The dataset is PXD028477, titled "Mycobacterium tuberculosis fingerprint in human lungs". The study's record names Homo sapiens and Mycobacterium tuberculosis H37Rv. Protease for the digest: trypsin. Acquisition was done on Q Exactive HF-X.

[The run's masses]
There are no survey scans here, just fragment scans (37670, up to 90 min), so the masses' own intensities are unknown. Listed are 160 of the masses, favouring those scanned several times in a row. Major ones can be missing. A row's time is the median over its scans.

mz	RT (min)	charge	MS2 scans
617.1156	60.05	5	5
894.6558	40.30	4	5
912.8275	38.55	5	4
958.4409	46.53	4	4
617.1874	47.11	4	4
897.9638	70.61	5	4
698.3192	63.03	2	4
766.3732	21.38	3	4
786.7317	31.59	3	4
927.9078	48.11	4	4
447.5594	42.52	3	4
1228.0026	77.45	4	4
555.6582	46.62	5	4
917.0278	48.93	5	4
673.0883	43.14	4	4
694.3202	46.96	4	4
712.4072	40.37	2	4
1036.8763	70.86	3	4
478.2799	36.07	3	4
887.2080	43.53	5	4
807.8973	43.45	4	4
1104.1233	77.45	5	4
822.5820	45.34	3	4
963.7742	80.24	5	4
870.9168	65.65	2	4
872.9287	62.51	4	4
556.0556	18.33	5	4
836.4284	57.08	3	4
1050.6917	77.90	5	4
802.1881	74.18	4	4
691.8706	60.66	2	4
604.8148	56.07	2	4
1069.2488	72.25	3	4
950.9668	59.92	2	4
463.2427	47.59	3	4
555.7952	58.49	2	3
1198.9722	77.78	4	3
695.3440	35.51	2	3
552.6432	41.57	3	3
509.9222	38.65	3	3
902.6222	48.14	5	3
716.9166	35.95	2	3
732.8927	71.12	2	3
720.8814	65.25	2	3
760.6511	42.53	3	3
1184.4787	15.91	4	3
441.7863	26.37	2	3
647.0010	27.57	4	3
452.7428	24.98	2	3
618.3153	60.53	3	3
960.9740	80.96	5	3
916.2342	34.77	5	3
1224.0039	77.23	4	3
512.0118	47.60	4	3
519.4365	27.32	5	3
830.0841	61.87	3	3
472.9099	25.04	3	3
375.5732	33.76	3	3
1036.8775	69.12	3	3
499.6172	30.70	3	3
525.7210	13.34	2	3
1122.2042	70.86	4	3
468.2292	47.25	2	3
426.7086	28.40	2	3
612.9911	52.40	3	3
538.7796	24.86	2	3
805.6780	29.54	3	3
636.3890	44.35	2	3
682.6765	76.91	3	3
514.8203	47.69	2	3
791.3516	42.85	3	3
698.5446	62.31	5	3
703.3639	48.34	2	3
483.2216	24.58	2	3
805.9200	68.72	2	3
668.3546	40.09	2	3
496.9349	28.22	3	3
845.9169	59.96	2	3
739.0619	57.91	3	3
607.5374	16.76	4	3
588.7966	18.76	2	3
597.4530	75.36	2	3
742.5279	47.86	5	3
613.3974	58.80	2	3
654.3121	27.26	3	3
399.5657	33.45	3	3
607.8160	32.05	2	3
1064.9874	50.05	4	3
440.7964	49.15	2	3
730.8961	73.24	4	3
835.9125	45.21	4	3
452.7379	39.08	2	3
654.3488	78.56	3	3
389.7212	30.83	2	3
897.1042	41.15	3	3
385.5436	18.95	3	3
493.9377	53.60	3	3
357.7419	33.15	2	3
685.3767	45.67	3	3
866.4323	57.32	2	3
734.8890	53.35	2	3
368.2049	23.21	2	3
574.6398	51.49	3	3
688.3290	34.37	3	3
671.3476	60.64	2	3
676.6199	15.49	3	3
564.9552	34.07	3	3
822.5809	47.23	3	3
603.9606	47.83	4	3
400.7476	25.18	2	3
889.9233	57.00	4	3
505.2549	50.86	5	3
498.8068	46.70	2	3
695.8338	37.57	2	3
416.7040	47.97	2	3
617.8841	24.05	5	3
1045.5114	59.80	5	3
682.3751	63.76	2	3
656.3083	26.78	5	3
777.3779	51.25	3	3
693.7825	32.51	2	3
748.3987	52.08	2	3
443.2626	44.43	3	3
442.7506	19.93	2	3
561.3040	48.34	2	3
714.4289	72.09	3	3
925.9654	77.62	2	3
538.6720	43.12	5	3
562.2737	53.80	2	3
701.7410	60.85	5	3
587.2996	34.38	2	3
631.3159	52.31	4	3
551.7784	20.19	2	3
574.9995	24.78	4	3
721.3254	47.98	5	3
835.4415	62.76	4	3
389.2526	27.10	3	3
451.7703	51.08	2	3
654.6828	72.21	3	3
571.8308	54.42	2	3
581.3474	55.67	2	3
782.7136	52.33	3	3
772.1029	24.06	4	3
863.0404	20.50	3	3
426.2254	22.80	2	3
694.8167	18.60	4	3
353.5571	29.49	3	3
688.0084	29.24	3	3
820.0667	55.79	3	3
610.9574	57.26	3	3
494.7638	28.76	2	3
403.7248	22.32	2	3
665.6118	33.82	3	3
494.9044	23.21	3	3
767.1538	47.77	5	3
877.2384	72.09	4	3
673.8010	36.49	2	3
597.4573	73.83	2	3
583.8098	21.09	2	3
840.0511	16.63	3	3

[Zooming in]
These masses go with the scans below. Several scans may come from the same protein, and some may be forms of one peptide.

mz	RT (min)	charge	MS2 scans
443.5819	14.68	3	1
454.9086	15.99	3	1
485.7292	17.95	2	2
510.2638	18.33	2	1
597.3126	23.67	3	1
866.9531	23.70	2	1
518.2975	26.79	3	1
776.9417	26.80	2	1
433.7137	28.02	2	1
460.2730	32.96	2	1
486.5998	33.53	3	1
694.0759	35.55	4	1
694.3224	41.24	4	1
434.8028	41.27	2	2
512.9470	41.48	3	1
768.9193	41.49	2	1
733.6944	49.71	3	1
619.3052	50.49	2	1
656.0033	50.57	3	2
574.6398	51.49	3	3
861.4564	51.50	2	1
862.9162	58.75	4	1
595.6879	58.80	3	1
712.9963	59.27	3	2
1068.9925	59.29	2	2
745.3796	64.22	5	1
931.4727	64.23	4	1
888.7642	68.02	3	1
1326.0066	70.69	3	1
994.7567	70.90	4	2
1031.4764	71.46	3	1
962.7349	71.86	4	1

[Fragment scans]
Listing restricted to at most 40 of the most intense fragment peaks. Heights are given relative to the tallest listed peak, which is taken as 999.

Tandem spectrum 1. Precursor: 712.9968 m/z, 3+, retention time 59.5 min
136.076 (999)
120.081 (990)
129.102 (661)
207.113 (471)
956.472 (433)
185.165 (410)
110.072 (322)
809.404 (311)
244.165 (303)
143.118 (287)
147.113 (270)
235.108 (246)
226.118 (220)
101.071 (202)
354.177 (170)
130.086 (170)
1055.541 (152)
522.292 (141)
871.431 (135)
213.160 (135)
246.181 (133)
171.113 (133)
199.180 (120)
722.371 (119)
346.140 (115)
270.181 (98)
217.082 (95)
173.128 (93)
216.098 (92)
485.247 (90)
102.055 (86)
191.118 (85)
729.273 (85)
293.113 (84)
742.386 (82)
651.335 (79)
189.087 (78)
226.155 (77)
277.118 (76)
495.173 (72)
Peptide candidates:
1) AYYEDSPQQVFSAEFEVK (0.99)
Labelled peaks:
  147.11 y(1)
  246.18 y(2)
  522.29 y(4)
  651.34 y(5)
  722.37 y(6)
  809.40 y(7)
  956.47 y(8)
  1055.54 y(9)
  235.11 b(2)
  729.27 b(6)
  129.10 y(1)-H2O
  130.09 y(1)-NH3
  207.11 a(2)
  226.12 int PQ
  277.12 int EF
  293.11 int YE
  354.18 int PQQ
  495.17 int YEDS
  101.07 imm Q
  102.06 imm E
  120.08 imm F
  136.08 imm Y

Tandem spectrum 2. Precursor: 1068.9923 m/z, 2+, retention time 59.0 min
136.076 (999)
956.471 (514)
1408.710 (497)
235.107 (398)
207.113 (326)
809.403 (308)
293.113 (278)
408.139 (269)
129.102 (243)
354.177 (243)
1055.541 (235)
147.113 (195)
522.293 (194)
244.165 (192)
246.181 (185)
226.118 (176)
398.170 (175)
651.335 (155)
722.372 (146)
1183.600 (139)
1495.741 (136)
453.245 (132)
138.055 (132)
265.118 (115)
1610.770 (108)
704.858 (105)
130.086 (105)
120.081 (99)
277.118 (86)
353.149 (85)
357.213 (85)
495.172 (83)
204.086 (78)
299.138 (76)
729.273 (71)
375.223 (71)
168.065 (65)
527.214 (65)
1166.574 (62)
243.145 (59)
Same neutral mass as scan 1, in a different charge state and at about the same time. Recurring here: that scan's y(1), y(2), y(4), y(5), y(6), y(7), y(8) and y(9).
Peptide candidates:
1) AYYEDSPQQVFSAEFEVK (0.99)
Labelled peaks:
  147.11 y(1)
  246.18 y(2)
  375.22 y(3)
  522.29 y(4)
  651.34 y(5)
  722.37 y(6)
  809.40 y(7)
  956.47 y(8)
  1055.54 y(9)
  1183.60 y(10)
  1408.71 y(12)
  704.86 y(12)²⁺
  1495.74 y(13)
  1610.77 y(14)
  235.11 b(2)
  398.17 b(3)
  527.21 b(4)
  729.27 b(6)
  129.10 y(1)-H2O
  130.09 y(1)-NH3
  357.21 y(3)-H2O
  1166.57 y(10)-NH3
  207.11 a(2)
  226.12 int PQ
  265.12 int YE-CO
  277.12 int EF
  293.11 int YE
  354.18 int PQQ
  408.14 int YED
  453.25 int PQQV
  495.17 int YEDS
  120.08 imm F
  136.08 imm Y

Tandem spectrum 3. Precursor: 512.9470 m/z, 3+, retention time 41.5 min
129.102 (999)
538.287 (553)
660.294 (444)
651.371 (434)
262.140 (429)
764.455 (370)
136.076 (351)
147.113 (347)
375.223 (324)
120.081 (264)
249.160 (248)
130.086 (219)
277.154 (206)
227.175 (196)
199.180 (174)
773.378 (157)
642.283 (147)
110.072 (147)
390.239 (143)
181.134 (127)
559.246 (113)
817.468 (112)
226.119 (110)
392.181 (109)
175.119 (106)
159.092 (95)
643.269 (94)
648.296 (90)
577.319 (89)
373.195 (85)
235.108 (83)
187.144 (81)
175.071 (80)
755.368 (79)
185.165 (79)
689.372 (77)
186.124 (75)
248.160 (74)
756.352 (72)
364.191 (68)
Peptide candidates:
1) DSNKNTLIIYLDK (0.99)
Labelled peaks:
  147.11 y(1)
  262.14 y(2)
  375.22 y(3)
  538.29 y(4)
  651.37 y(5)
  764.46 y(6)
  559.25 b(5)
  660.29 b(6)
  773.38 b(7)
  129.10 y(1)-H2O
  130.09 y(1)-NH3
  642.28 b(6)-H2O
  643.27 b(6)-NH3
  755.37 b(7)-H2O
  756.35 b(7)-NH3
  175.07 a(2)
  199.18 int LI-CO
  227.18 int LI
  249.16 int IY-CO
  277.15 int IY
  390.24 int IIY
  392.18 int YLD
  136.08 imm Y

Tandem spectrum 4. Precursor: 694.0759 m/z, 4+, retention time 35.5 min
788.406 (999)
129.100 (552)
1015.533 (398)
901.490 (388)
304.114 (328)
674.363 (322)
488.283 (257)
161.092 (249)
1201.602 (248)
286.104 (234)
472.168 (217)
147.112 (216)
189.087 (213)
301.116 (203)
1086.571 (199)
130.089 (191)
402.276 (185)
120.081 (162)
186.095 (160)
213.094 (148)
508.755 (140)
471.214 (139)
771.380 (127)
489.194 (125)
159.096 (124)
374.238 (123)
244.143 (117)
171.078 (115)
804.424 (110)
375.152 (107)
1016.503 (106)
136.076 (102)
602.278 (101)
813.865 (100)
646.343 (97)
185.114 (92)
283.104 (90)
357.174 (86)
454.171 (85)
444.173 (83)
Peptide candidates:
1) QDGQFSVLFTK(cam)C(cam)DSSPDSAEDVRK (0.25)
2) QD(cam)GQFSVLFTKC(cam)DSSPDSAEDVRK (0.05)
3) another sequence or form (0.70)
Labelled peaks (top candidate):
  147.11 y(1)
  402.28 y(3)
  646.34 y(5)
  804.42 y(7)
  1016.50 y(9)
  508.76 y(9)²⁺
  301.12 b(3)
  283.10 b(3)-H2O
  120.08 imm F

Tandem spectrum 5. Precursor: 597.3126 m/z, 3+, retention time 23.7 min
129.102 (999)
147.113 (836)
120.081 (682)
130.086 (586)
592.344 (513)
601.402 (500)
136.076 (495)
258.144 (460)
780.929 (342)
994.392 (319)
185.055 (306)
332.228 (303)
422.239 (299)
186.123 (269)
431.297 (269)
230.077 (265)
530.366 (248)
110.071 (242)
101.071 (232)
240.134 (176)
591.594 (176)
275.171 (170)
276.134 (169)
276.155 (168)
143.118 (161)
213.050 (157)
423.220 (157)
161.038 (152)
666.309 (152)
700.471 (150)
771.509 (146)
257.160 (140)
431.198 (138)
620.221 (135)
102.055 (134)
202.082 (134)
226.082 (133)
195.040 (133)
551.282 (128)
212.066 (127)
Peptide candidates:
1) DNPQTHYYAVAVVK(cam)K (0.90)
Labelled peaks:
  147.11 y(1)
  332.23 y(2)
  431.30 y(3)
  530.37 y(4)
  601.40 y(5)
  700.47 y(6)
  771.51 y(7)
  780.93 y(13)²⁺
  230.08 b(2)
  129.10 y(1)-H2O
  130.09 y(1)-NH3
  212.07 b(2)-H2O
  213.05 b(2)-NH3
  202.08 a(2)
  101.07 imm Q
  110.07 imm H
  136.08 imm Y

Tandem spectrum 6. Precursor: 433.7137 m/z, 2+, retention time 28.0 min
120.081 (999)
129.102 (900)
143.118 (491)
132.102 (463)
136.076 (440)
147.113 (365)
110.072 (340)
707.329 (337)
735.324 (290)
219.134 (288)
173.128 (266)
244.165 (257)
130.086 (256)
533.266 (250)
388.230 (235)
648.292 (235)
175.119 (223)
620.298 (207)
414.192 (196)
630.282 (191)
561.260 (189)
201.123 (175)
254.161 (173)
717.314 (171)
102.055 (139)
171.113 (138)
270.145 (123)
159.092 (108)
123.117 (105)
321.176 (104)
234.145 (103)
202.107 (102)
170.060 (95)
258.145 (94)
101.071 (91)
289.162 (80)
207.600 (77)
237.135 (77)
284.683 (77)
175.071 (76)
Peptide candidates:
1) RPC(cam)FSSL (0.98)
Labelled peaks:
  132.10 y(1)
  219.13 y(2)
  254.16 b(2)
  414.19 b(3)
  561.26 b(4)
  648.29 b(5)
  735.32 b(6)
  201.12 y(2)-H2O
  237.14 b(2)-NH3
  630.28 b(5)-H2O
  717.31 b(6)-H2O
  533.27 a(4)
  620.30 a(5)
  707.33 a(6)
  120.08 imm F

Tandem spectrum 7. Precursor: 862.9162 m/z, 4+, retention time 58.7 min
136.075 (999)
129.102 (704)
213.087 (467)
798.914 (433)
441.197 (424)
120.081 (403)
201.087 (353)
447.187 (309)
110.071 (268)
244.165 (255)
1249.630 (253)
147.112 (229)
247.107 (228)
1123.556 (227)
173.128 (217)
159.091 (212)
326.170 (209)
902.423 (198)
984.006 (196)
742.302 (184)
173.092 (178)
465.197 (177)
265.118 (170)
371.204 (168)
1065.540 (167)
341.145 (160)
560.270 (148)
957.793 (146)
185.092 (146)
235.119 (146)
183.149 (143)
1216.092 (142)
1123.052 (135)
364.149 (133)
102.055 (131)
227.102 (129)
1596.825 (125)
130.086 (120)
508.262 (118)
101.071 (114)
Peptide candidates:
1) AEYTLPDLDWDYGALEPHISGQINELHHSK (0.90)
Protein: Superoxide dismutase [Fe] (sodB, P9WGE7, Mycobacterium tuberculosis)
Labelled peaks:
  147.11 y(1)
  371.20 y(3)
  508.26 y(4)
  1249.63 y(11)
  1596.83 y(14)
  798.91 y(14)²⁺
  984.01 y(18)²⁺
  1065.54 y(19)²⁺
  1123.05 y(20)²⁺
  1216.09 y(21)²⁺
  957.79 y(25)³⁺
  201.09 b(2)
  364.15 b(3)
  465.20 b(4)
  129.10 y(1)-H2O
  130.09 y(1)-NH3
  447.19 b(4)-H2O
  560.27 b(5)-H2O
  173.09 a(2)
  185.09 int PD-CO
  213.09 int PD
  227.10 int EP
  235.12 int PH
  247.11 int YT-H2O
  265.12 int YT
  326.17 int LPD
  441.20 int PDLD
  742.30 int PDLDWD
  101.07 imm Q
  102.06 imm E
  110.07 imm H
  136.08 imm Y
  159.09 imm W
  1123.56 y(20)²⁺ M+1

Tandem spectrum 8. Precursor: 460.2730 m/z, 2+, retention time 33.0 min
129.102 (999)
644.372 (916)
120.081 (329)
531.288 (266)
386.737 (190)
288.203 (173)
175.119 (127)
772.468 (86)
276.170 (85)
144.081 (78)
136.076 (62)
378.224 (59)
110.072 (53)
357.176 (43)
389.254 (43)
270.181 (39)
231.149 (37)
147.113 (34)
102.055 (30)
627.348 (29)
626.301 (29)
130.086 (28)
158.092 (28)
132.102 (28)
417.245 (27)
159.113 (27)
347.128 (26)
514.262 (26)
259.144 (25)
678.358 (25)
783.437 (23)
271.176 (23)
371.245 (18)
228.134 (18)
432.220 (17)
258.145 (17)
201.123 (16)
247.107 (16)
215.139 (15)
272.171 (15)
Peptide candidates:
1) FKLNELR (0.99)
Labelled peaks:
  175.12 y(1)
  288.20 y(2)
  417.25 y(3)
  531.29 y(4)
  644.37 y(5)
  772.47 y(6)
  386.74 y(6)²⁺
  276.17 b(2)
  389.25 b(3)
  158.09 y(1)-NH3
  271.18 y(2)-NH3
  514.26 y(4)-NH3
  627.35 y(5)-NH3
  378.22 y(6)-NH3²⁺
  259.14 b(2)-NH3
  371.25 b(3)-H2O
  228.13 int LN
  357.18 int LNE
  102.06 imm E
  120.08 imm F

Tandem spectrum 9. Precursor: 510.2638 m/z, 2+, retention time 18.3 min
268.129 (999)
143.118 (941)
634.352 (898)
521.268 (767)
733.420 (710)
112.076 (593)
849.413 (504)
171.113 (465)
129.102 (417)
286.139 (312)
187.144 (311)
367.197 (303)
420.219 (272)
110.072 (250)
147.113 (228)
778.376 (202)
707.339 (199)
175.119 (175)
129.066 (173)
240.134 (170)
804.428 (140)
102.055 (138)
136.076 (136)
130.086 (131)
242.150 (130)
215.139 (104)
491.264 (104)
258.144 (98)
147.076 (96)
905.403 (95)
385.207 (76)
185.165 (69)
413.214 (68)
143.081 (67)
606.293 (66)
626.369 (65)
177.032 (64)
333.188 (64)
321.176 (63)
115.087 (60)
Peptide candidates:
1) AVAATDC(cam)IAK (0.99)
Labelled peaks:
  147.11 y(1)
  491.26 y(4)
  606.29 y(5)
  707.34 y(6)
  778.38 y(7)
  849.41 y(8)
  171.11 b(2)
  242.15 b(3)
  129.10 y(1)-H2O
  130.09 y(1)-NH3
  143.12 a(2)

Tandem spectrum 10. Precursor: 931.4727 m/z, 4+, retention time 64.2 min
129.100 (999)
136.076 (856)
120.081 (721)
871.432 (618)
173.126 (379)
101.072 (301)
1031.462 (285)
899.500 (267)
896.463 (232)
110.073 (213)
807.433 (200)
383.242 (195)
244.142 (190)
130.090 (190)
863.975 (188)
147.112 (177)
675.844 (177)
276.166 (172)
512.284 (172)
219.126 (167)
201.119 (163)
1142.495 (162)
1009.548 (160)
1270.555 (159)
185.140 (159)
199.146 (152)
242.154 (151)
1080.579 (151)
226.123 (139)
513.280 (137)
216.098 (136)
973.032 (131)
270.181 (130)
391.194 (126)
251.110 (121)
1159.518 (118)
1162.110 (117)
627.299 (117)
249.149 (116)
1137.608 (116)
Peptide candidates:
1) FKDLGEEHFKGLVLIAFSQYLQQC(cam)PFDEHVK (0.99)
Labelled peaks:
  147.11 y(1)
  383.24 y(3)
  512.28 y(4)
  627.30 y(5)
  871.43 y(7)
  1031.46 y(8)
  1159.52 y(9)
  276.17 b(2)
  391.19 b(3)
  807.43 b(14)²⁺
  863.98 b(15)²⁺
  899.50 b(16)²⁺
  973.03 b(17)²⁺
  1080.58 b(19)²⁺
  1162.11 b(20)²⁺
  1142.50 y(9)-NH3
  1270.56 y(10)-NH3
  216.10 int SQ
  270.18 int GLV
  101.07 imm Q
  110.07 imm H
  120.08 imm F
  136.08 imm Y

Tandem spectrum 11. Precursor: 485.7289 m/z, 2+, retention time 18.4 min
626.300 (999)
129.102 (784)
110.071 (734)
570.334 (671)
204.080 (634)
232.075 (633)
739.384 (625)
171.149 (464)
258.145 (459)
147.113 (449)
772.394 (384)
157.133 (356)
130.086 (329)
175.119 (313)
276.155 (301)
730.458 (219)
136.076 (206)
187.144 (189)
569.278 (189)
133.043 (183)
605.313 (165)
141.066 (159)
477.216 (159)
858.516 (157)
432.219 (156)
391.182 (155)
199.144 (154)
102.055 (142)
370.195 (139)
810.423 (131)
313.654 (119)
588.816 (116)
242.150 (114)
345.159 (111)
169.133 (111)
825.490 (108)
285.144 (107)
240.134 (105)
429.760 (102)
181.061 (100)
Peptide candidates:
1) C(cam)AIGHQER (0.99)
Labelled peaks:
  175.12 y(1)
  432.22 y(3)
  569.28 y(4)
  285.14 y(4)²⁺
  626.30 y(5)
  313.65 y(5)²⁺
  739.38 y(6)
  370.20 y(6)²⁺
  810.42 y(7)
  232.08 b(2)
  345.16 b(3)
  133.04 a(1)
  204.08 a(2)
  477.22 parent-NH3²⁺
  242.15 int AIG
  102.06 imm E
  110.07 imm H

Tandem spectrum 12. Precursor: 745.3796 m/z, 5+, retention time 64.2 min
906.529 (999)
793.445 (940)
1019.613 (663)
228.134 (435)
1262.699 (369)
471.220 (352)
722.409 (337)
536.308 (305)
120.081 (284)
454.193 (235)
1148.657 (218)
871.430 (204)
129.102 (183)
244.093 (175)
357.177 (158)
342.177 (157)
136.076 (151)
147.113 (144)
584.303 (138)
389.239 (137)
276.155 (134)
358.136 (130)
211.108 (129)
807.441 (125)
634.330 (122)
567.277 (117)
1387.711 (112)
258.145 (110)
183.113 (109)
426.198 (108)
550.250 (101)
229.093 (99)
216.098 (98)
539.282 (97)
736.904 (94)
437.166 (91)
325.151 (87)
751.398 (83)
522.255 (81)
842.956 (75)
The same neutral mass as scan 10, in a different charge state and at about the same time. The peaks in common include scan 10's b(14)²⁺, y(1) and y(7).
Peptide candidates:
1) FKDLGEEHFKGLVLIAFSQYLQQC(cam)PFDEHVK (0.60)
2) another sequence or form (0.40)
Labelled peaks:
  147.11 y(1)
  871.43 y(7)
  807.44 b(14)²⁺
  129.10 y(1)-H2O
  120.08 imm F
  136.08 imm Y

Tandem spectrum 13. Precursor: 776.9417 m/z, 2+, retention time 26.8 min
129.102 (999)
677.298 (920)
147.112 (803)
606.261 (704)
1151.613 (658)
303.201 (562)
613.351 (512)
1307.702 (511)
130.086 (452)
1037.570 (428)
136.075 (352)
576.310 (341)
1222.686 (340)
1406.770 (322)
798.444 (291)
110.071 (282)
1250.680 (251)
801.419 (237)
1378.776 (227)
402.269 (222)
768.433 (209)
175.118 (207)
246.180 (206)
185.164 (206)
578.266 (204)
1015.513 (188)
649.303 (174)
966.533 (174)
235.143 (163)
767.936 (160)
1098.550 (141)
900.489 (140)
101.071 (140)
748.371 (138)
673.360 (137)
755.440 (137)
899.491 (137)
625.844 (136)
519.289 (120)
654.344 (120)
Peptide candidates:
1) VLDAVRGSPAANVGVK (0.99)
Labelled peaks:
  147.11 y(1)
  246.18 y(2)
  303.20 y(3)
  402.27 y(4)
  755.44 y(8)
  899.49 y(10)
  613.35 y(13)²⁺
  798.44 b(8)
  966.53 b(10)
  1037.57 b(11)
  519.29 b(11)²⁺
  1151.61 b(12)
  576.31 b(12)²⁺
  1250.68 b(13)
  625.84 b(13)²⁺
  1307.70 b(14)
  1406.77 b(15)
  129.10 y(1)-H2O
  130.09 y(1)-NH3
  185.16 a(2)
  1222.69 a(13)
  1378.78 a(15)
  767.94 parent-H2O²⁺
  768.43 parent-NH3²⁺
Another precursor seems to contribute: VYQM(ox)DVQQELQR (2+, m/z 776.87): y(1) 175.12, y(5) 673.36, y(6) 801.42, y(7) 900.49, y(8) 1015.51

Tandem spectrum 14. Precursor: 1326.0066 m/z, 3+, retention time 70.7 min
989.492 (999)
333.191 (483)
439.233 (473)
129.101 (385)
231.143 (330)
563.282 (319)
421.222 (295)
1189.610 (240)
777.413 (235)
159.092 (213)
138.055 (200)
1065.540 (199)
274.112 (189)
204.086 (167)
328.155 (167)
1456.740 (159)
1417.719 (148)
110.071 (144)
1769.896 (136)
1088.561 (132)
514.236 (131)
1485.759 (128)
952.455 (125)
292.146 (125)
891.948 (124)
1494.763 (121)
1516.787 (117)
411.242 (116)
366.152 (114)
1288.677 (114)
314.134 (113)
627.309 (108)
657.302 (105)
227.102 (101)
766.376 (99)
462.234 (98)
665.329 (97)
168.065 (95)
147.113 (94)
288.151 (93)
Peptide candidates:
1) KYFPETWIWDLVVVSSSGVHEVEVTVPDTITEWK (0.99)
Labelled peaks:
  147.11 y(1)
  333.19 y(2)
  462.23 y(3)
  563.28 y(4)
  777.41 y(6)
  989.49 y(8)
  1088.56 y(9)
  1189.61 y(10)
  1288.68 y(11)
  1417.72 y(12)
  1516.79 y(13)
  891.95 y(15)²⁺
  439.23 b(3)
  665.33 b(5)
  766.38 b(6)
  952.46 b(7)
  1065.54 b(8)
  129.10 y(1)-H2O
  421.22 b(3)-H2O
  1485.76 b(26)-NH3²⁺
  411.24 a(3)
  227.10 int PE
  314.13 int PDT
  627.31 int PETWI
  110.07 imm H
  159.09 imm W

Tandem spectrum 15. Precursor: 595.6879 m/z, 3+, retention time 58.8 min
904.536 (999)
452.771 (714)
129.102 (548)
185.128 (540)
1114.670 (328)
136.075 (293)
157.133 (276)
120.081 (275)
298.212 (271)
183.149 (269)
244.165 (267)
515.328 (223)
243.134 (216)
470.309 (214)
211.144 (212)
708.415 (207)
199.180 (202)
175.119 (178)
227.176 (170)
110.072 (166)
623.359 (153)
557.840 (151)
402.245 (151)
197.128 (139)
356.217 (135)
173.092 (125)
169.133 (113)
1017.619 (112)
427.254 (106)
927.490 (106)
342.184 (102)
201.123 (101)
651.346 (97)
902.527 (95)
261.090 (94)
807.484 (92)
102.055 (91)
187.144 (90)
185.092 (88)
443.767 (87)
Peptide candidates:
1) IALLEMPLPVTHPVVR (0.99)
Labelled peaks:
  175.12 y(1)
  470.31 y(4)
  708.42 y(6)
  807.48 y(7)
  904.54 y(8)
  452.77 y(8)²⁺
  1017.62 y(9)
  1114.67 y(10)
  557.84 y(10)²⁺
  623.36 y(11)²⁺
  185.13 b(2)
  298.21 b(3)
  443.77 y(8)-H2O²⁺
  157.13 a(2)
  169.13 int PV-CO
  183.15 int PL-CO
  197.13 int PV
  199.18 int LL-CO
  201.12 int VT
  211.14 int PL
  227.18 int LL
  243.13 int LE
  261.09 int EM
  342.18 int MPL
  356.22 int LLE
  427.25 int ALLE
  102.06 imm E
  110.07 imm H

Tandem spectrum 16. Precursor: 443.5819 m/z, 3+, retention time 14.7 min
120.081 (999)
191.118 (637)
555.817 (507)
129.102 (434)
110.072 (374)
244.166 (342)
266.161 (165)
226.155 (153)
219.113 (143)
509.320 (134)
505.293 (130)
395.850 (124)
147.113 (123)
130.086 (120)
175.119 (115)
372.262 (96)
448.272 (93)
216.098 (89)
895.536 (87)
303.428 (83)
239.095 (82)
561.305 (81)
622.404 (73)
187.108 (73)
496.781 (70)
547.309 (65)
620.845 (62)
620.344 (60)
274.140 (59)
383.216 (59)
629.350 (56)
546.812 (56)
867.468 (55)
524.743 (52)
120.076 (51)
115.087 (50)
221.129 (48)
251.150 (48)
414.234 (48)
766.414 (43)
Peptide candidates:
1) AFTNSK(cm)IHKPK (0.75)
2) another sequence or form (0.25)
Labelled peaks:
  147.11 y(1)
  244.17 y(2)
  372.26 y(3)
  509.32 y(4)
  622.40 y(5)
  895.54 y(7)
  448.27 y(7)²⁺
  505.29 y(8)²⁺
  555.82 y(9)²⁺
  629.35 y(10)²⁺
  219.11 b(2)
  129.10 y(1)-H2O
  130.09 y(1)-NH3
  226.16 y(2)-H2O
  496.78 y(8)-NH3²⁺
  546.81 y(9)-H2O²⁺
  547.31 y(9)-NH3²⁺
  620.34 y(10)-H2O²⁺
  191.12 a(2)
  216.10 int TN
  251.15 int IH
  266.16 int HK
  274.14 int SK(cm)
  110.07 imm H
  120.08 imm F
  620.85 y(10)-H2O²⁺ M+1

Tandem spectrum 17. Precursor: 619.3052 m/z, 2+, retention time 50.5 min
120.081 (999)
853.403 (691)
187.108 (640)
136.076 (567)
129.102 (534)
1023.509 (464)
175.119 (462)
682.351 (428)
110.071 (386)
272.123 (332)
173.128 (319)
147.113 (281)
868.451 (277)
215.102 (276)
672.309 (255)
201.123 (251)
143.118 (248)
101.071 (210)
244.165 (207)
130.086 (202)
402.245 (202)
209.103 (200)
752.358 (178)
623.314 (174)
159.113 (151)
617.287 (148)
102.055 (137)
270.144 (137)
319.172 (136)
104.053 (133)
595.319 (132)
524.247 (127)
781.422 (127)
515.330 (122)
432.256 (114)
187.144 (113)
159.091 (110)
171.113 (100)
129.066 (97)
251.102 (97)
Peptide candidates:
1) DVGITEVFSDR (0.99)
Labelled peaks:
  175.12 y(1)
  524.25 y(4)
  623.31 y(5)
  752.36 y(6)
  853.40 y(7)
  1023.51 y(9)
  215.10 b(2)
  272.12 b(3)
  187.11 a(2)
  143.12 int GI-CO
  171.11 int GI
  102.06 imm E
  120.08 imm F

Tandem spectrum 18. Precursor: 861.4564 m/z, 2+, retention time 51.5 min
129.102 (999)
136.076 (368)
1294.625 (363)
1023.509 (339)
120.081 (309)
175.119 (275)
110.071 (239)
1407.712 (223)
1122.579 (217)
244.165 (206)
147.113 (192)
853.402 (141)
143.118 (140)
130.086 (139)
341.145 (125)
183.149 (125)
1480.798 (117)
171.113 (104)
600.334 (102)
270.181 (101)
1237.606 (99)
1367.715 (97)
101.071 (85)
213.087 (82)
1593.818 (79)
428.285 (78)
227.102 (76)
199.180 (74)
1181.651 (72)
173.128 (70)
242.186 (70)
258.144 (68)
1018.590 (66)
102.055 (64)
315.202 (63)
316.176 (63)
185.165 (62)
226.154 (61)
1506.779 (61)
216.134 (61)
Compared with scan 17, the neutral mass is about 484.30 Da heavier. Shared peaks include scan 17's y(1), y(7) and y(9).
Peptide candidates:
1) KSVLGDVGITEVFSDR (0.99)
Labelled peaks:
  175.12 y(1)
  853.40 y(7)
  1023.51 y(9)
  1122.58 y(10)
  1237.61 y(11)
  1294.63 y(12)
  1407.71 y(13)
  1506.78 y(14)
  1593.82 y(15)
  216.13 b(2)
  315.20 b(3)
  428.29 b(4)
  600.33 b(6)
  270.18 int VLG
  102.06 imm E
  120.08 imm F

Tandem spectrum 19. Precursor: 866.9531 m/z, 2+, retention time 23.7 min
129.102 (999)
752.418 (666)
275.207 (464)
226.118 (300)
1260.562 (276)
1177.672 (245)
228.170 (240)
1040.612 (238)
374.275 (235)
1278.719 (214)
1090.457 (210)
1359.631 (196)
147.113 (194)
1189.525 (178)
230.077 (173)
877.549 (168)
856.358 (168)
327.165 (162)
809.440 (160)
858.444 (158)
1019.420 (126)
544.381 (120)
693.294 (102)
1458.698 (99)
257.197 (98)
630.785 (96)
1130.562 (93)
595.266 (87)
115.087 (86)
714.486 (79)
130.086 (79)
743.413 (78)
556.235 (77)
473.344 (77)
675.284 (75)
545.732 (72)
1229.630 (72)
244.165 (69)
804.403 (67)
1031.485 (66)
Compared with scan 5, the neutral mass is about 57.02 Da lighter. The peaks in common include that scan's b(2) and y(1). Shifted by that mass: that scan's y(2) to 275.21, y(3) to 374.28, y(4) to 473.34, y(5) to 544.38, y(7) to 714.49.
Peptide candidates:
1) DNPQTHYYAVAVVKK (0.99)
Labelled peaks:
  147.11 y(1)
  275.21 y(2)
  374.28 y(3)
  473.34 y(4)
  544.38 y(5)
  714.49 y(7)
  877.55 y(8)
  1040.61 y(9)
  1177.67 y(10)
  1278.72 y(11)
  752.42 y(13)²⁺
  809.44 y(14)²⁺
  230.08 b(2)
  556.24 b(5)
  693.29 b(6)
  856.36 b(7)
  1019.42 b(8)
  1090.46 b(9)
  545.73 b(9)²⁺
  1189.53 b(10)
  595.27 b(10)²⁺
  1260.56 b(11)
  630.79 b(11)²⁺
  1359.63 b(12)
  1458.70 b(13)
  129.10 y(1)-H2O
  130.09 y(1)-NH3
  257.20 y(2)-H2O
  743.41 y(13)-H2O²⁺
  675.28 b(6)-H2O
  858.44 parent-NH3²⁺
  226.12 int PQ
  228.17 int VK
  327.17 int PQT

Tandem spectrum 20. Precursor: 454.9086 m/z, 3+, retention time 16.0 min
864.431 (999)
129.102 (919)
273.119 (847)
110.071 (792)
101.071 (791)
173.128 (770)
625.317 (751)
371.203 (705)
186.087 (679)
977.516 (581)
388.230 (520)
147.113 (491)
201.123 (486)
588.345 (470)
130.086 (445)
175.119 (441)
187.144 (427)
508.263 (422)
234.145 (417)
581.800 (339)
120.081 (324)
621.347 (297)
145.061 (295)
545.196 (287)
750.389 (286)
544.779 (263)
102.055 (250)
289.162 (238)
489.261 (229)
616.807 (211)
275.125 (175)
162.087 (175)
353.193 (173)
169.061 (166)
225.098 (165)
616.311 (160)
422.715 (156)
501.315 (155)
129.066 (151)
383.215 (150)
Compared with scan 7, the neutral mass is about 2085.93 Da lighter. Shared peaks include scan 7's y(1), y(3) and y(4).
Peptide candidates:
1) ISGQINELHHSK (0.99)
Protein: Superoxide dismutase [Fe] (sodB, P9WGE7, Mycobacterium tuberculosis)
Labelled peaks:
  147.11 y(1)
  234.15 y(2)
  371.20 y(3)
  508.26 y(4)
  621.35 y(5)
  750.39 y(6)
  864.43 y(7)
  977.52 y(8)
  489.26 y(8)²⁺
  581.80 y(10)²⁺
  625.32 y(11)²⁺
  201.12 b(2)
  129.10 y(1)-H2O
  130.09 y(1)-NH3
  353.19 y(3)-H2O
  544.78 y(9)-NH3²⁺
  616.31 y(11)-H2O²⁺
  616.81 y(11)-NH3²⁺
  173.13 a(2)
  145.06 int SG
  186.09 int GQ
  225.10 int HS
  273.12 int SGQ
  275.13 int HH
  101.07 imm Q
  102.06 imm E
  110.07 imm H

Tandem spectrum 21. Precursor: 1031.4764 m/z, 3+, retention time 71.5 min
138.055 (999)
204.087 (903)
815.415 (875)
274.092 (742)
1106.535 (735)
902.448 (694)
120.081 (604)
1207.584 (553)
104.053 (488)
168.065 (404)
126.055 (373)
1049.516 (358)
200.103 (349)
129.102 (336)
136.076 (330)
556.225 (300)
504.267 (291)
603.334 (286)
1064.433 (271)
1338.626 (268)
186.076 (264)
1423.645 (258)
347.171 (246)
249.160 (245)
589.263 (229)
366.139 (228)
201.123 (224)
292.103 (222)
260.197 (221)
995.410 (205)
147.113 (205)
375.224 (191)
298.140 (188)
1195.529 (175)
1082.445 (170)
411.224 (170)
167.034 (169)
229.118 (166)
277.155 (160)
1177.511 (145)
Peptide candidates:
1) YLGDQDATMSILDISMMTGFSPDVEDLK (0.99)
Labelled peaks:
  147.11 y(1)
  260.20 y(2)
  375.22 y(3)
  504.27 y(4)
  603.33 y(5)
  815.42 y(7)
  902.45 y(8)
  1049.52 y(9)
  1106.54 y(10)
  1207.58 y(11)
  1338.63 y(12)
  277.16 b(2)
  995.41 b(9)
  1082.45 b(10)
  1195.53 b(11)
  1423.65 b(13)
  129.10 y(1)-H2O
  1064.43 b(10)-H2O
  1177.51 b(11)-H2O
  249.16 a(2)
  201.12 int SI
  229.12 int LD
  556.23 int PDVED
  104.05 imm M
  120.08 imm F
  136.08 imm Y

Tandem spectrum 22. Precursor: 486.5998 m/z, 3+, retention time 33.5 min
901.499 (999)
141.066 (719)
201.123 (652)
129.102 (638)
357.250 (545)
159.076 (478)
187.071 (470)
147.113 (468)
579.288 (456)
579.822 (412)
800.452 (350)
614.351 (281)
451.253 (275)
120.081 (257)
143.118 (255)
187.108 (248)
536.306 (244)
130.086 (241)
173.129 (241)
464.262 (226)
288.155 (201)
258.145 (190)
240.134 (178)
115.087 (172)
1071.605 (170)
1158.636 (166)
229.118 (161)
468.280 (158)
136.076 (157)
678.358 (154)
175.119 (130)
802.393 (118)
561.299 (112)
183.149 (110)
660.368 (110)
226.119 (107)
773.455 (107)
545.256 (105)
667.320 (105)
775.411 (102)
Peptide candidates:
1) ADLSGITK(cm)EQPLK (0.75)
2) another sequence or form (0.25)
Labelled peaks:
  147.11 y(1)
  357.25 y(3)
  614.35 y(5)
  800.45 y(6)
  901.50 y(7)
  451.25 y(7)²⁺
  1071.61 y(9)
  536.31 y(9)²⁺
  1158.64 y(10)
  579.82 y(10)²⁺
  187.07 b(2)
  129.10 y(1)-H2O
  130.09 y(1)-NH3
  468.28 y(4)-NH3
  159.08 a(2)
  173.13 int LS-CO
  201.12 int LS
  226.12 int QP
  229.12 int DL
  240.13 int LSG-H2O
  258.15 int LSG
  288.16 int TK(cm)
  545.26 int TK(cm)EQ

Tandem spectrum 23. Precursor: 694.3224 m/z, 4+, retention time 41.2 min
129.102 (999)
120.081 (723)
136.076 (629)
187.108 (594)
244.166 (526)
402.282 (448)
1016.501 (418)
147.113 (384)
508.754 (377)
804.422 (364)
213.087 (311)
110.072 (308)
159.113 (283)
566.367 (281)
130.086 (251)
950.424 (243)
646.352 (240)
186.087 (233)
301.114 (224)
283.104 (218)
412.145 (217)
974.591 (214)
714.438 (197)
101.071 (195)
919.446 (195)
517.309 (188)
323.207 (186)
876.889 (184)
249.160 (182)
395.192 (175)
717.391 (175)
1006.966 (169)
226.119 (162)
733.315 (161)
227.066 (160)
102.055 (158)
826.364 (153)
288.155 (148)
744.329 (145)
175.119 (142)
Peptide candidates:
1) QDGQFSVLFTK(cm)C(cam)DSSPDSAEDVRK (0.75)
2) another sequence or form (0.25)
Labelled peaks:
  147.11 y(1)
  402.28 y(3)
  517.31 y(4)
  646.35 y(5)
  717.39 y(6)
  804.42 y(7)
  919.45 y(8)
  1016.50 y(9)
  508.75 y(9)²⁺
  733.32 y(13)²⁺
  826.36 y(14)²⁺
  876.89 y(15)²⁺
  950.42 y(16)²⁺
  1006.97 y(17)²⁺
  301.11 b(3)
  129.10 y(1)-H2O
  130.09 y(1)-NH3
  227.07 b(2)-NH3
  283.10 b(3)-H2O
  412.15 b(4)-NH3
  744.33 b(7)-H2O
  101.07 a(1)
  159.11 int SV-CO
  186.09 int GQ
  187.11 int SV
  213.09 int PD
  288.16 int TK(cm)
  102.06 imm E
  120.08 imm F

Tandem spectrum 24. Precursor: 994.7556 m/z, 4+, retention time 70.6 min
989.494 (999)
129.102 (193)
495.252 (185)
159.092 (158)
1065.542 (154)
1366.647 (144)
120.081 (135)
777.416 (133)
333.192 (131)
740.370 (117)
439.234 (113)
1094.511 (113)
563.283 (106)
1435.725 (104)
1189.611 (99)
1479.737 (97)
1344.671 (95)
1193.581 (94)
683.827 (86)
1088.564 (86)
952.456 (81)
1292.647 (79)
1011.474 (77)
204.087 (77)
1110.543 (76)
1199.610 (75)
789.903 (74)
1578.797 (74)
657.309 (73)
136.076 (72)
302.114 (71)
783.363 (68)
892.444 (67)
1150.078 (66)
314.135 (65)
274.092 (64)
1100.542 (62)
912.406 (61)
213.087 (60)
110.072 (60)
The same neutral mass as scan 14, in a different charge state and at about the same time. Shared peaks include that scan's b(7), b(8), y(2), y(4), y(6), y(8), y(9) and y(10).
Peptide candidates:
1) KYFPETWIWDLVVVSSSGVHEVEVTVPDTITEWK (0.90)
Labelled peaks:
  333.19 y(2)
  563.28 y(4)
  777.42 y(6)
  892.44 y(7)
  989.49 y(8)
  495.25 y(8)²⁺
  1088.56 y(9)
  1189.61 y(10)
  1100.54 y(20)²⁺
  1150.08 y(21)²⁺
  1199.61 y(22)²⁺
  439.23 b(3)
  952.46 b(7)
  1065.54 b(8)
  1366.65 b(10)
  683.83 b(10)²⁺
  1479.74 b(11)
  740.37 b(11)²⁺
  1578.80 b(12)
  789.90 b(12)²⁺
  1344.67 b(23)²⁺
  129.10 y(1)-H2O
  1435.73 b(25)-H2O²⁺
  213.09 int PD
  302.11 int WD
  314.14 int PDT
  657.31 int PDTITE
  110.07 imm H
  120.08 imm F
  136.08 imm Y
  159.09 imm W

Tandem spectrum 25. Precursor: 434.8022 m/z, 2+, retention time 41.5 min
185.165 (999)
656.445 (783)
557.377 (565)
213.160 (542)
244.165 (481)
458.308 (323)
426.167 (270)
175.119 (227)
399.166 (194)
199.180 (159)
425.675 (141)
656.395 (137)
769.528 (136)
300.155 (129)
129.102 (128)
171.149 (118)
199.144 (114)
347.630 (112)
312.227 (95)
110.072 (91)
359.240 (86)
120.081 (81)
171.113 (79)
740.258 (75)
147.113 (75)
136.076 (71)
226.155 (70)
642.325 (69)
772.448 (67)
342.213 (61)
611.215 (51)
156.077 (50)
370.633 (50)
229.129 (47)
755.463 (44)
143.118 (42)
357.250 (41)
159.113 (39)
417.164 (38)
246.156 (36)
Peptide candidates:
1) VLVVVLAR (0.99)
Labelled peaks:
  175.12 y(1)
  246.16 y(2)
  359.24 y(3)
  458.31 y(4)
  557.38 y(5)
  656.45 y(6)
  769.53 y(7)
  213.16 b(2)
  312.23 b(3)
  229.13 y(2)-NH3
  342.21 y(3)-NH3
  185.17 a(2)
  171.15 int VV-CO
  199.14 int VV

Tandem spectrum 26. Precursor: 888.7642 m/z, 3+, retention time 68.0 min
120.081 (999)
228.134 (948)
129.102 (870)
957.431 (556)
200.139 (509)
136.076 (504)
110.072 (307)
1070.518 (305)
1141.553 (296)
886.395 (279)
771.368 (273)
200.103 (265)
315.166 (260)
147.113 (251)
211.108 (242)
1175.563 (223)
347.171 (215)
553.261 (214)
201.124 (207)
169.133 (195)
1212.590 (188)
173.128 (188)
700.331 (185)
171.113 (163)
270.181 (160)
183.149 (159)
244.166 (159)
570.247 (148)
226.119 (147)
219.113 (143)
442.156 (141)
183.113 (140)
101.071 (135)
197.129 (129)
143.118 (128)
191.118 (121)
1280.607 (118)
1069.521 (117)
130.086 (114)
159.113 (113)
Peptide candidates:
1) NLSPN(deam)GGDKPTGELAAAIADAFGSFDK (0.85)
2) another sequence or form (0.15)
Protein: Superoxide dismutase [Fe] (sodB, P9WGE7, Mycobacterium tuberculosis)
Labelled peaks:
  147.11 y(1)
  553.26 y(5)
  700.33 y(6)
  771.37 y(7)
  886.40 y(8)
  957.43 y(9)
  1070.52 y(10)
  1141.55 y(11)
  1212.59 y(12)
  1069.52 y(22)²⁺
  1175.56 y(24)²⁺
  228.13 b(2)
  315.17 b(3)
  129.10 y(1)-H2O
  130.09 y(1)-NH3
  211.11 b(2)-NH3
  200.14 a(2)
  173.13 int LS-CO
  183.11 int LS-H2O
  191.12 int AF-CO
  201.12 int LS
  219.11 int AF
  442.16 int PN(deam)GGD
  120.08 imm F

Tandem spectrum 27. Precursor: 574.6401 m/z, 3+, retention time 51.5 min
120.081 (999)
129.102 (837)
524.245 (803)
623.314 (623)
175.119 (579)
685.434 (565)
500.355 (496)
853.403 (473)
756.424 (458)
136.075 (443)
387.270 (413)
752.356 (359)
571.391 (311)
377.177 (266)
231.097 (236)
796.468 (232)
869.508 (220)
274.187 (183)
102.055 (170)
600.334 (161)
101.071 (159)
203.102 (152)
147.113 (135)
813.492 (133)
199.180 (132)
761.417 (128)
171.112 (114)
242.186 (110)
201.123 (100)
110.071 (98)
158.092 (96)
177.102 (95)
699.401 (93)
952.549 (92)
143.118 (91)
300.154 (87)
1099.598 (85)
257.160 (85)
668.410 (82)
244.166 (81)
Same neutral mass as scan 18, in a different charge state and at about the same time. Recurring here: scan 18's b(6), y(1) and y(7).
Peptide candidates:
1) KSVLGDVGITEVFSDR (0.99)
Labelled peaks:
  175.12 y(1)
  377.18 y(3)
  524.25 y(4)
  623.31 y(5)
  752.36 y(6)
  853.40 y(7)
  600.33 b(6)
  699.40 b(7)
  756.42 b(8)
  869.51 b(9)
  1099.60 b(11)
  158.09 y(1)-NH3
  952.55 b(10)-H2O
  143.12 int LG-CO
  171.11 int LG
  203.10 int TE-CO
  231.10 int TE
  102.06 imm E
  120.08 imm F

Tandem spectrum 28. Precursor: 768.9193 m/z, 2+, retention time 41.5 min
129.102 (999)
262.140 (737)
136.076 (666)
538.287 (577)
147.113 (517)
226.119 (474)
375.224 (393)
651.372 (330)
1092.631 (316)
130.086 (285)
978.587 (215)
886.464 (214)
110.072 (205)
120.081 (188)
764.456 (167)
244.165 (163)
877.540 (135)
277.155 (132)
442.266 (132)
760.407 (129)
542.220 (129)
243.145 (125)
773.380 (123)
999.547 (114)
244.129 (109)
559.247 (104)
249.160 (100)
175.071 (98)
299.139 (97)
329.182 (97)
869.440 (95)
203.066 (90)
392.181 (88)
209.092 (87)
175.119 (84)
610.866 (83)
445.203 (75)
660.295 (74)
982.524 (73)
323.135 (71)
Same neutral mass as scan 3, in a different charge state and at about the same time. Shared peaks include that scan's b(6), b(7), y(1), y(2), y(3), y(4), y(5) and y(6).
Peptide candidates:
1) DSNKNTLIIYLDK (0.99)
Labelled peaks:
  147.11 y(1)
  262.14 y(2)
  375.22 y(3)
  538.29 y(4)
  651.37 y(5)
  764.46 y(6)
  877.54 y(7)
  978.59 y(8)
  1092.63 y(9)
  610.87 y(10)²⁺
  203.07 b(2)
  445.20 b(4)
  559.25 b(5)
  660.30 b(6)
  773.38 b(7)
  886.46 b(8)
  999.55 b(9)
  129.10 y(1)-H2O
  130.09 y(1)-NH3
  244.13 y(2)-H2O
  542.22 b(5)-NH3
  869.44 b(8)-NH3
  982.52 b(9)-NH3
  175.07 a(2)
  760.41 parent-NH3²⁺
  243.15 int NK
  249.16 int IY-CO
  277.16 int IY
  329.18 int NTL
  392.18 int YLD
  442.27 int NTLI
  136.08 imm Y

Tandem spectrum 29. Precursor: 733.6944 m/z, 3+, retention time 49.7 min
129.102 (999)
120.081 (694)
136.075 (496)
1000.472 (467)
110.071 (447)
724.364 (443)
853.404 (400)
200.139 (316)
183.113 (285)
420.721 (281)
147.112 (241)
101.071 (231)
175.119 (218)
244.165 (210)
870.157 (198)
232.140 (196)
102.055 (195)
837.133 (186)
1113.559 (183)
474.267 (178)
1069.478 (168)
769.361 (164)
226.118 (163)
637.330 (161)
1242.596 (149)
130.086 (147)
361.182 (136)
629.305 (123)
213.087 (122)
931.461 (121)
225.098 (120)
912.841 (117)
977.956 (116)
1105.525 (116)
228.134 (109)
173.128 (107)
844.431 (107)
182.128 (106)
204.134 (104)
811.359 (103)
Peptide candidates:
1) QVQDQTEKELFESYIEGR (0.99)
Labelled peaks:
  175.12 y(1)
  232.14 y(2)
  361.18 y(3)
  474.27 y(4)
  637.33 y(5)
  724.36 y(6)
  853.40 y(7)
  1000.47 y(8)
  1113.56 y(9)
  1242.60 y(10)
  228.13 b(2)
  977.96 y(16)-NH3²⁺
  811.36 b(7)-H2O
  1069.48 b(9)-NH3
  101.07 a(1)
  200.14 a(2)
  102.06 imm E
  120.08 imm F
  136.08 imm Y

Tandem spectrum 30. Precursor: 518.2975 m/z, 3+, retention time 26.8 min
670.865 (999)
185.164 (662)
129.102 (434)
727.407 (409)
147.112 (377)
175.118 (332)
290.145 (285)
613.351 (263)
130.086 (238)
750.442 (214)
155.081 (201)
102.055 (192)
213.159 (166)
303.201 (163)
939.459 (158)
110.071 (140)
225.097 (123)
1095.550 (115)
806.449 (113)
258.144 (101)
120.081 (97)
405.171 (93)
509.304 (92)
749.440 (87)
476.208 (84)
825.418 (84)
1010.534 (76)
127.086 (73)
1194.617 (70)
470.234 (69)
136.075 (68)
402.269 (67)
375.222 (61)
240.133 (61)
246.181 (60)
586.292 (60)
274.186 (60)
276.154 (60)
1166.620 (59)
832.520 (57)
Same neutral mass as scan 13, in a different charge state and at about the same time. Recurring here: scan 13's y(1), y(2), y(3), y(4) and y(13)²⁺.
Peptide candidates:
1) VLDAVRGSPAANVGVK (0.90)
Labelled peaks:
  147.11 y(1)
  246.18 y(2)
  303.20 y(3)
  402.27 y(4)
  613.35 y(13)²⁺
  670.87 y(14)²⁺
  727.41 y(15)²⁺
  213.16 b(2)
  129.10 y(1)-H2O
  130.09 y(1)-NH3
  185.16 a(2)
  240.13 int PAA

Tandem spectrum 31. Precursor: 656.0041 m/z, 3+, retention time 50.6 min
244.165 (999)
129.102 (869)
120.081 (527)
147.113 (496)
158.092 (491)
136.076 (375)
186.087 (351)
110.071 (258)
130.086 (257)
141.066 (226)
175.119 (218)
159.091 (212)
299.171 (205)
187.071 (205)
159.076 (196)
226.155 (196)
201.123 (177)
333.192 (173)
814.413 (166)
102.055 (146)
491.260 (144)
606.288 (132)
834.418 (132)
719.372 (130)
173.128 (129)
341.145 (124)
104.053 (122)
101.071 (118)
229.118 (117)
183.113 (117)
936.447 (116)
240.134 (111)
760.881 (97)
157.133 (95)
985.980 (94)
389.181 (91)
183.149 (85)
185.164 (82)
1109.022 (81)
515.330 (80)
Peptide candidates:
1) GEEELQKYIQESQALAK picked at isotope +2 (0.40)
2) another sequence or form (0.60)
Protein: Alpha-fetoprotein (AFP, P02771), if the peptide is right
Labelled peaks:
  147.11 y(1)
  187.07 b(2)
  129.10 y(1)-H2O
  130.09 y(1)-NH3
  201.12 y(2)-NH3
  159.08 a(2)
  101.07 imm Q
  102.06 imm E
  136.08 imm Y

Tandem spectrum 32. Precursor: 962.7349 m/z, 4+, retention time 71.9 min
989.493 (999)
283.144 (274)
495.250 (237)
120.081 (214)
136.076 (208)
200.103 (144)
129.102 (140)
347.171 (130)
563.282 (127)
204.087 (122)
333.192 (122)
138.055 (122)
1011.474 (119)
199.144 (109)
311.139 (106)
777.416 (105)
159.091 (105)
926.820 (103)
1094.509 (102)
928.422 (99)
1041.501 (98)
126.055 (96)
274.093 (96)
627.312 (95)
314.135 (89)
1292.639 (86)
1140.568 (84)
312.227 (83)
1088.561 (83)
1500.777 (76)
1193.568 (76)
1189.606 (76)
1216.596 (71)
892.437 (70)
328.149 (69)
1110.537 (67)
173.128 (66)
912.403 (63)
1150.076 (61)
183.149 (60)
Compared with scan 24, this peptide measures about 128.08 Da lighter. The peaks in common include that scan's y(4), y(6), y(7), y(8), y(8)²⁺, y(9), y(10) and y(21)²⁺.
Peptide candidates:
1) YFPETWIWDLVVVSSSGVHEVEVTVPDTITEWK (0.90)
Labelled peaks:
  333.19 y(2)
  563.28 y(4)
  777.42 y(6)
  892.44 y(7)
  989.49 y(8)
  495.25 y(8)²⁺
  1088.56 y(9)
  1189.61 y(10)
  1150.08 y(21)²⁺
  311.14 b(2)
  129.10 y(1)-H2O
  283.14 a(2)
  199.14 int VV
  312.23 int LVV
  314.14 int PDT
  328.15 int PET
  627.31 int PETWI
  120.08 imm F
  136.08 imm Y
  159.09 imm W

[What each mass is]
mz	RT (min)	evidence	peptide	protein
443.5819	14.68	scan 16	AFTNSK(cm)IHKPK (uncertain)	-
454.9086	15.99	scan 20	ISGQINELHHSK	sodB
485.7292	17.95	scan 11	C(cam)AIGHQER	-
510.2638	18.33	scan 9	AVAATDC(cam)IAK	-
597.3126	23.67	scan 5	DNPQTHYYAVAVVK(cam)K	-
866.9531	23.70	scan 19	DNPQTHYYAVAVVKK	-
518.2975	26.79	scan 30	VLDAVRGSPAANVGVK	-
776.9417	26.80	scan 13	VLDAVRGSPAANVGVK	-
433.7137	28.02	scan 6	RPC(cam)FSSL	-
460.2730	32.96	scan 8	FKLNELR	-
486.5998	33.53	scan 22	ADLSGITK(cm)EQPLK (uncertain)	-
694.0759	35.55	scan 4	QDGQFSVLFTK(cam)C(cam)DSSPDSAEDVRK (only a guess)	-
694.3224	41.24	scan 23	QDGQFSVLFTK(cm)C(cam)DSSPDSAEDVRK (uncertain)	-
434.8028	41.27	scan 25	VLVVVLAR	-
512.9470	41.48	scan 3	DSNKNTLIIYLDK	-
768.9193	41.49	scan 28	DSNKNTLIIYLDK	-
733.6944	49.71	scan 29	QVQDQTEKELFESYIEGR	-
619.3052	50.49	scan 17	DVGITEVFSDR	-
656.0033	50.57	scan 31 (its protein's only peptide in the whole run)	GEEELQKYIQESQALAK picked at isotope +2 (only a guess)	AFP, if the peptide is right (rests on one peptide)
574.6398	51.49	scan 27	KSVLGDVGITEVFSDR	-
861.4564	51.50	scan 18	KSVLGDVGITEVFSDR	-
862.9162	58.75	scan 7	AEYTLPDLDWDYGALEPHISGQINELHHSK	sodB
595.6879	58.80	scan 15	IALLEMPLPVTHPVVR	-
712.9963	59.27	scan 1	AYYEDSPQQVFSAEFEVK	-
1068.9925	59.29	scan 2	AYYEDSPQQVFSAEFEVK	-
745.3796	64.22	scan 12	FKDLGEEHFKGLVLIAFSQYLQQC(cam)PFDEHVK (uncertain)	-
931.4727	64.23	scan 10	FKDLGEEHFKGLVLIAFSQYLQQC(cam)PFDEHVK	-
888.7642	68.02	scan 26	NLSPN(deam)GGDKPTGELAAAIADAFGSFDK	sodB
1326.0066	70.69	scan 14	KYFPETWIWDLVVVSSSGVHEVEVTVPDTITEWK	-
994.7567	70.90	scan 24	KYFPETWIWDLVVVSSSGVHEVEVTVPDTITEWK	-
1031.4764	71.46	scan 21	YLGDQDATMSILDISMMTGFSPDVEDLK	-
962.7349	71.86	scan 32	YFPETWIWDLVVVSSSGVHEVEVTVPDTITEWK	-

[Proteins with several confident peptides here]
- Scans 7, 20 and 26: 3 peptides of Superoxide dismutase [Fe] (sodB, P9WGE7, Mycobacterium tuberculosis). These scans cover residues 2-31 and 82-108 of its 207 residues.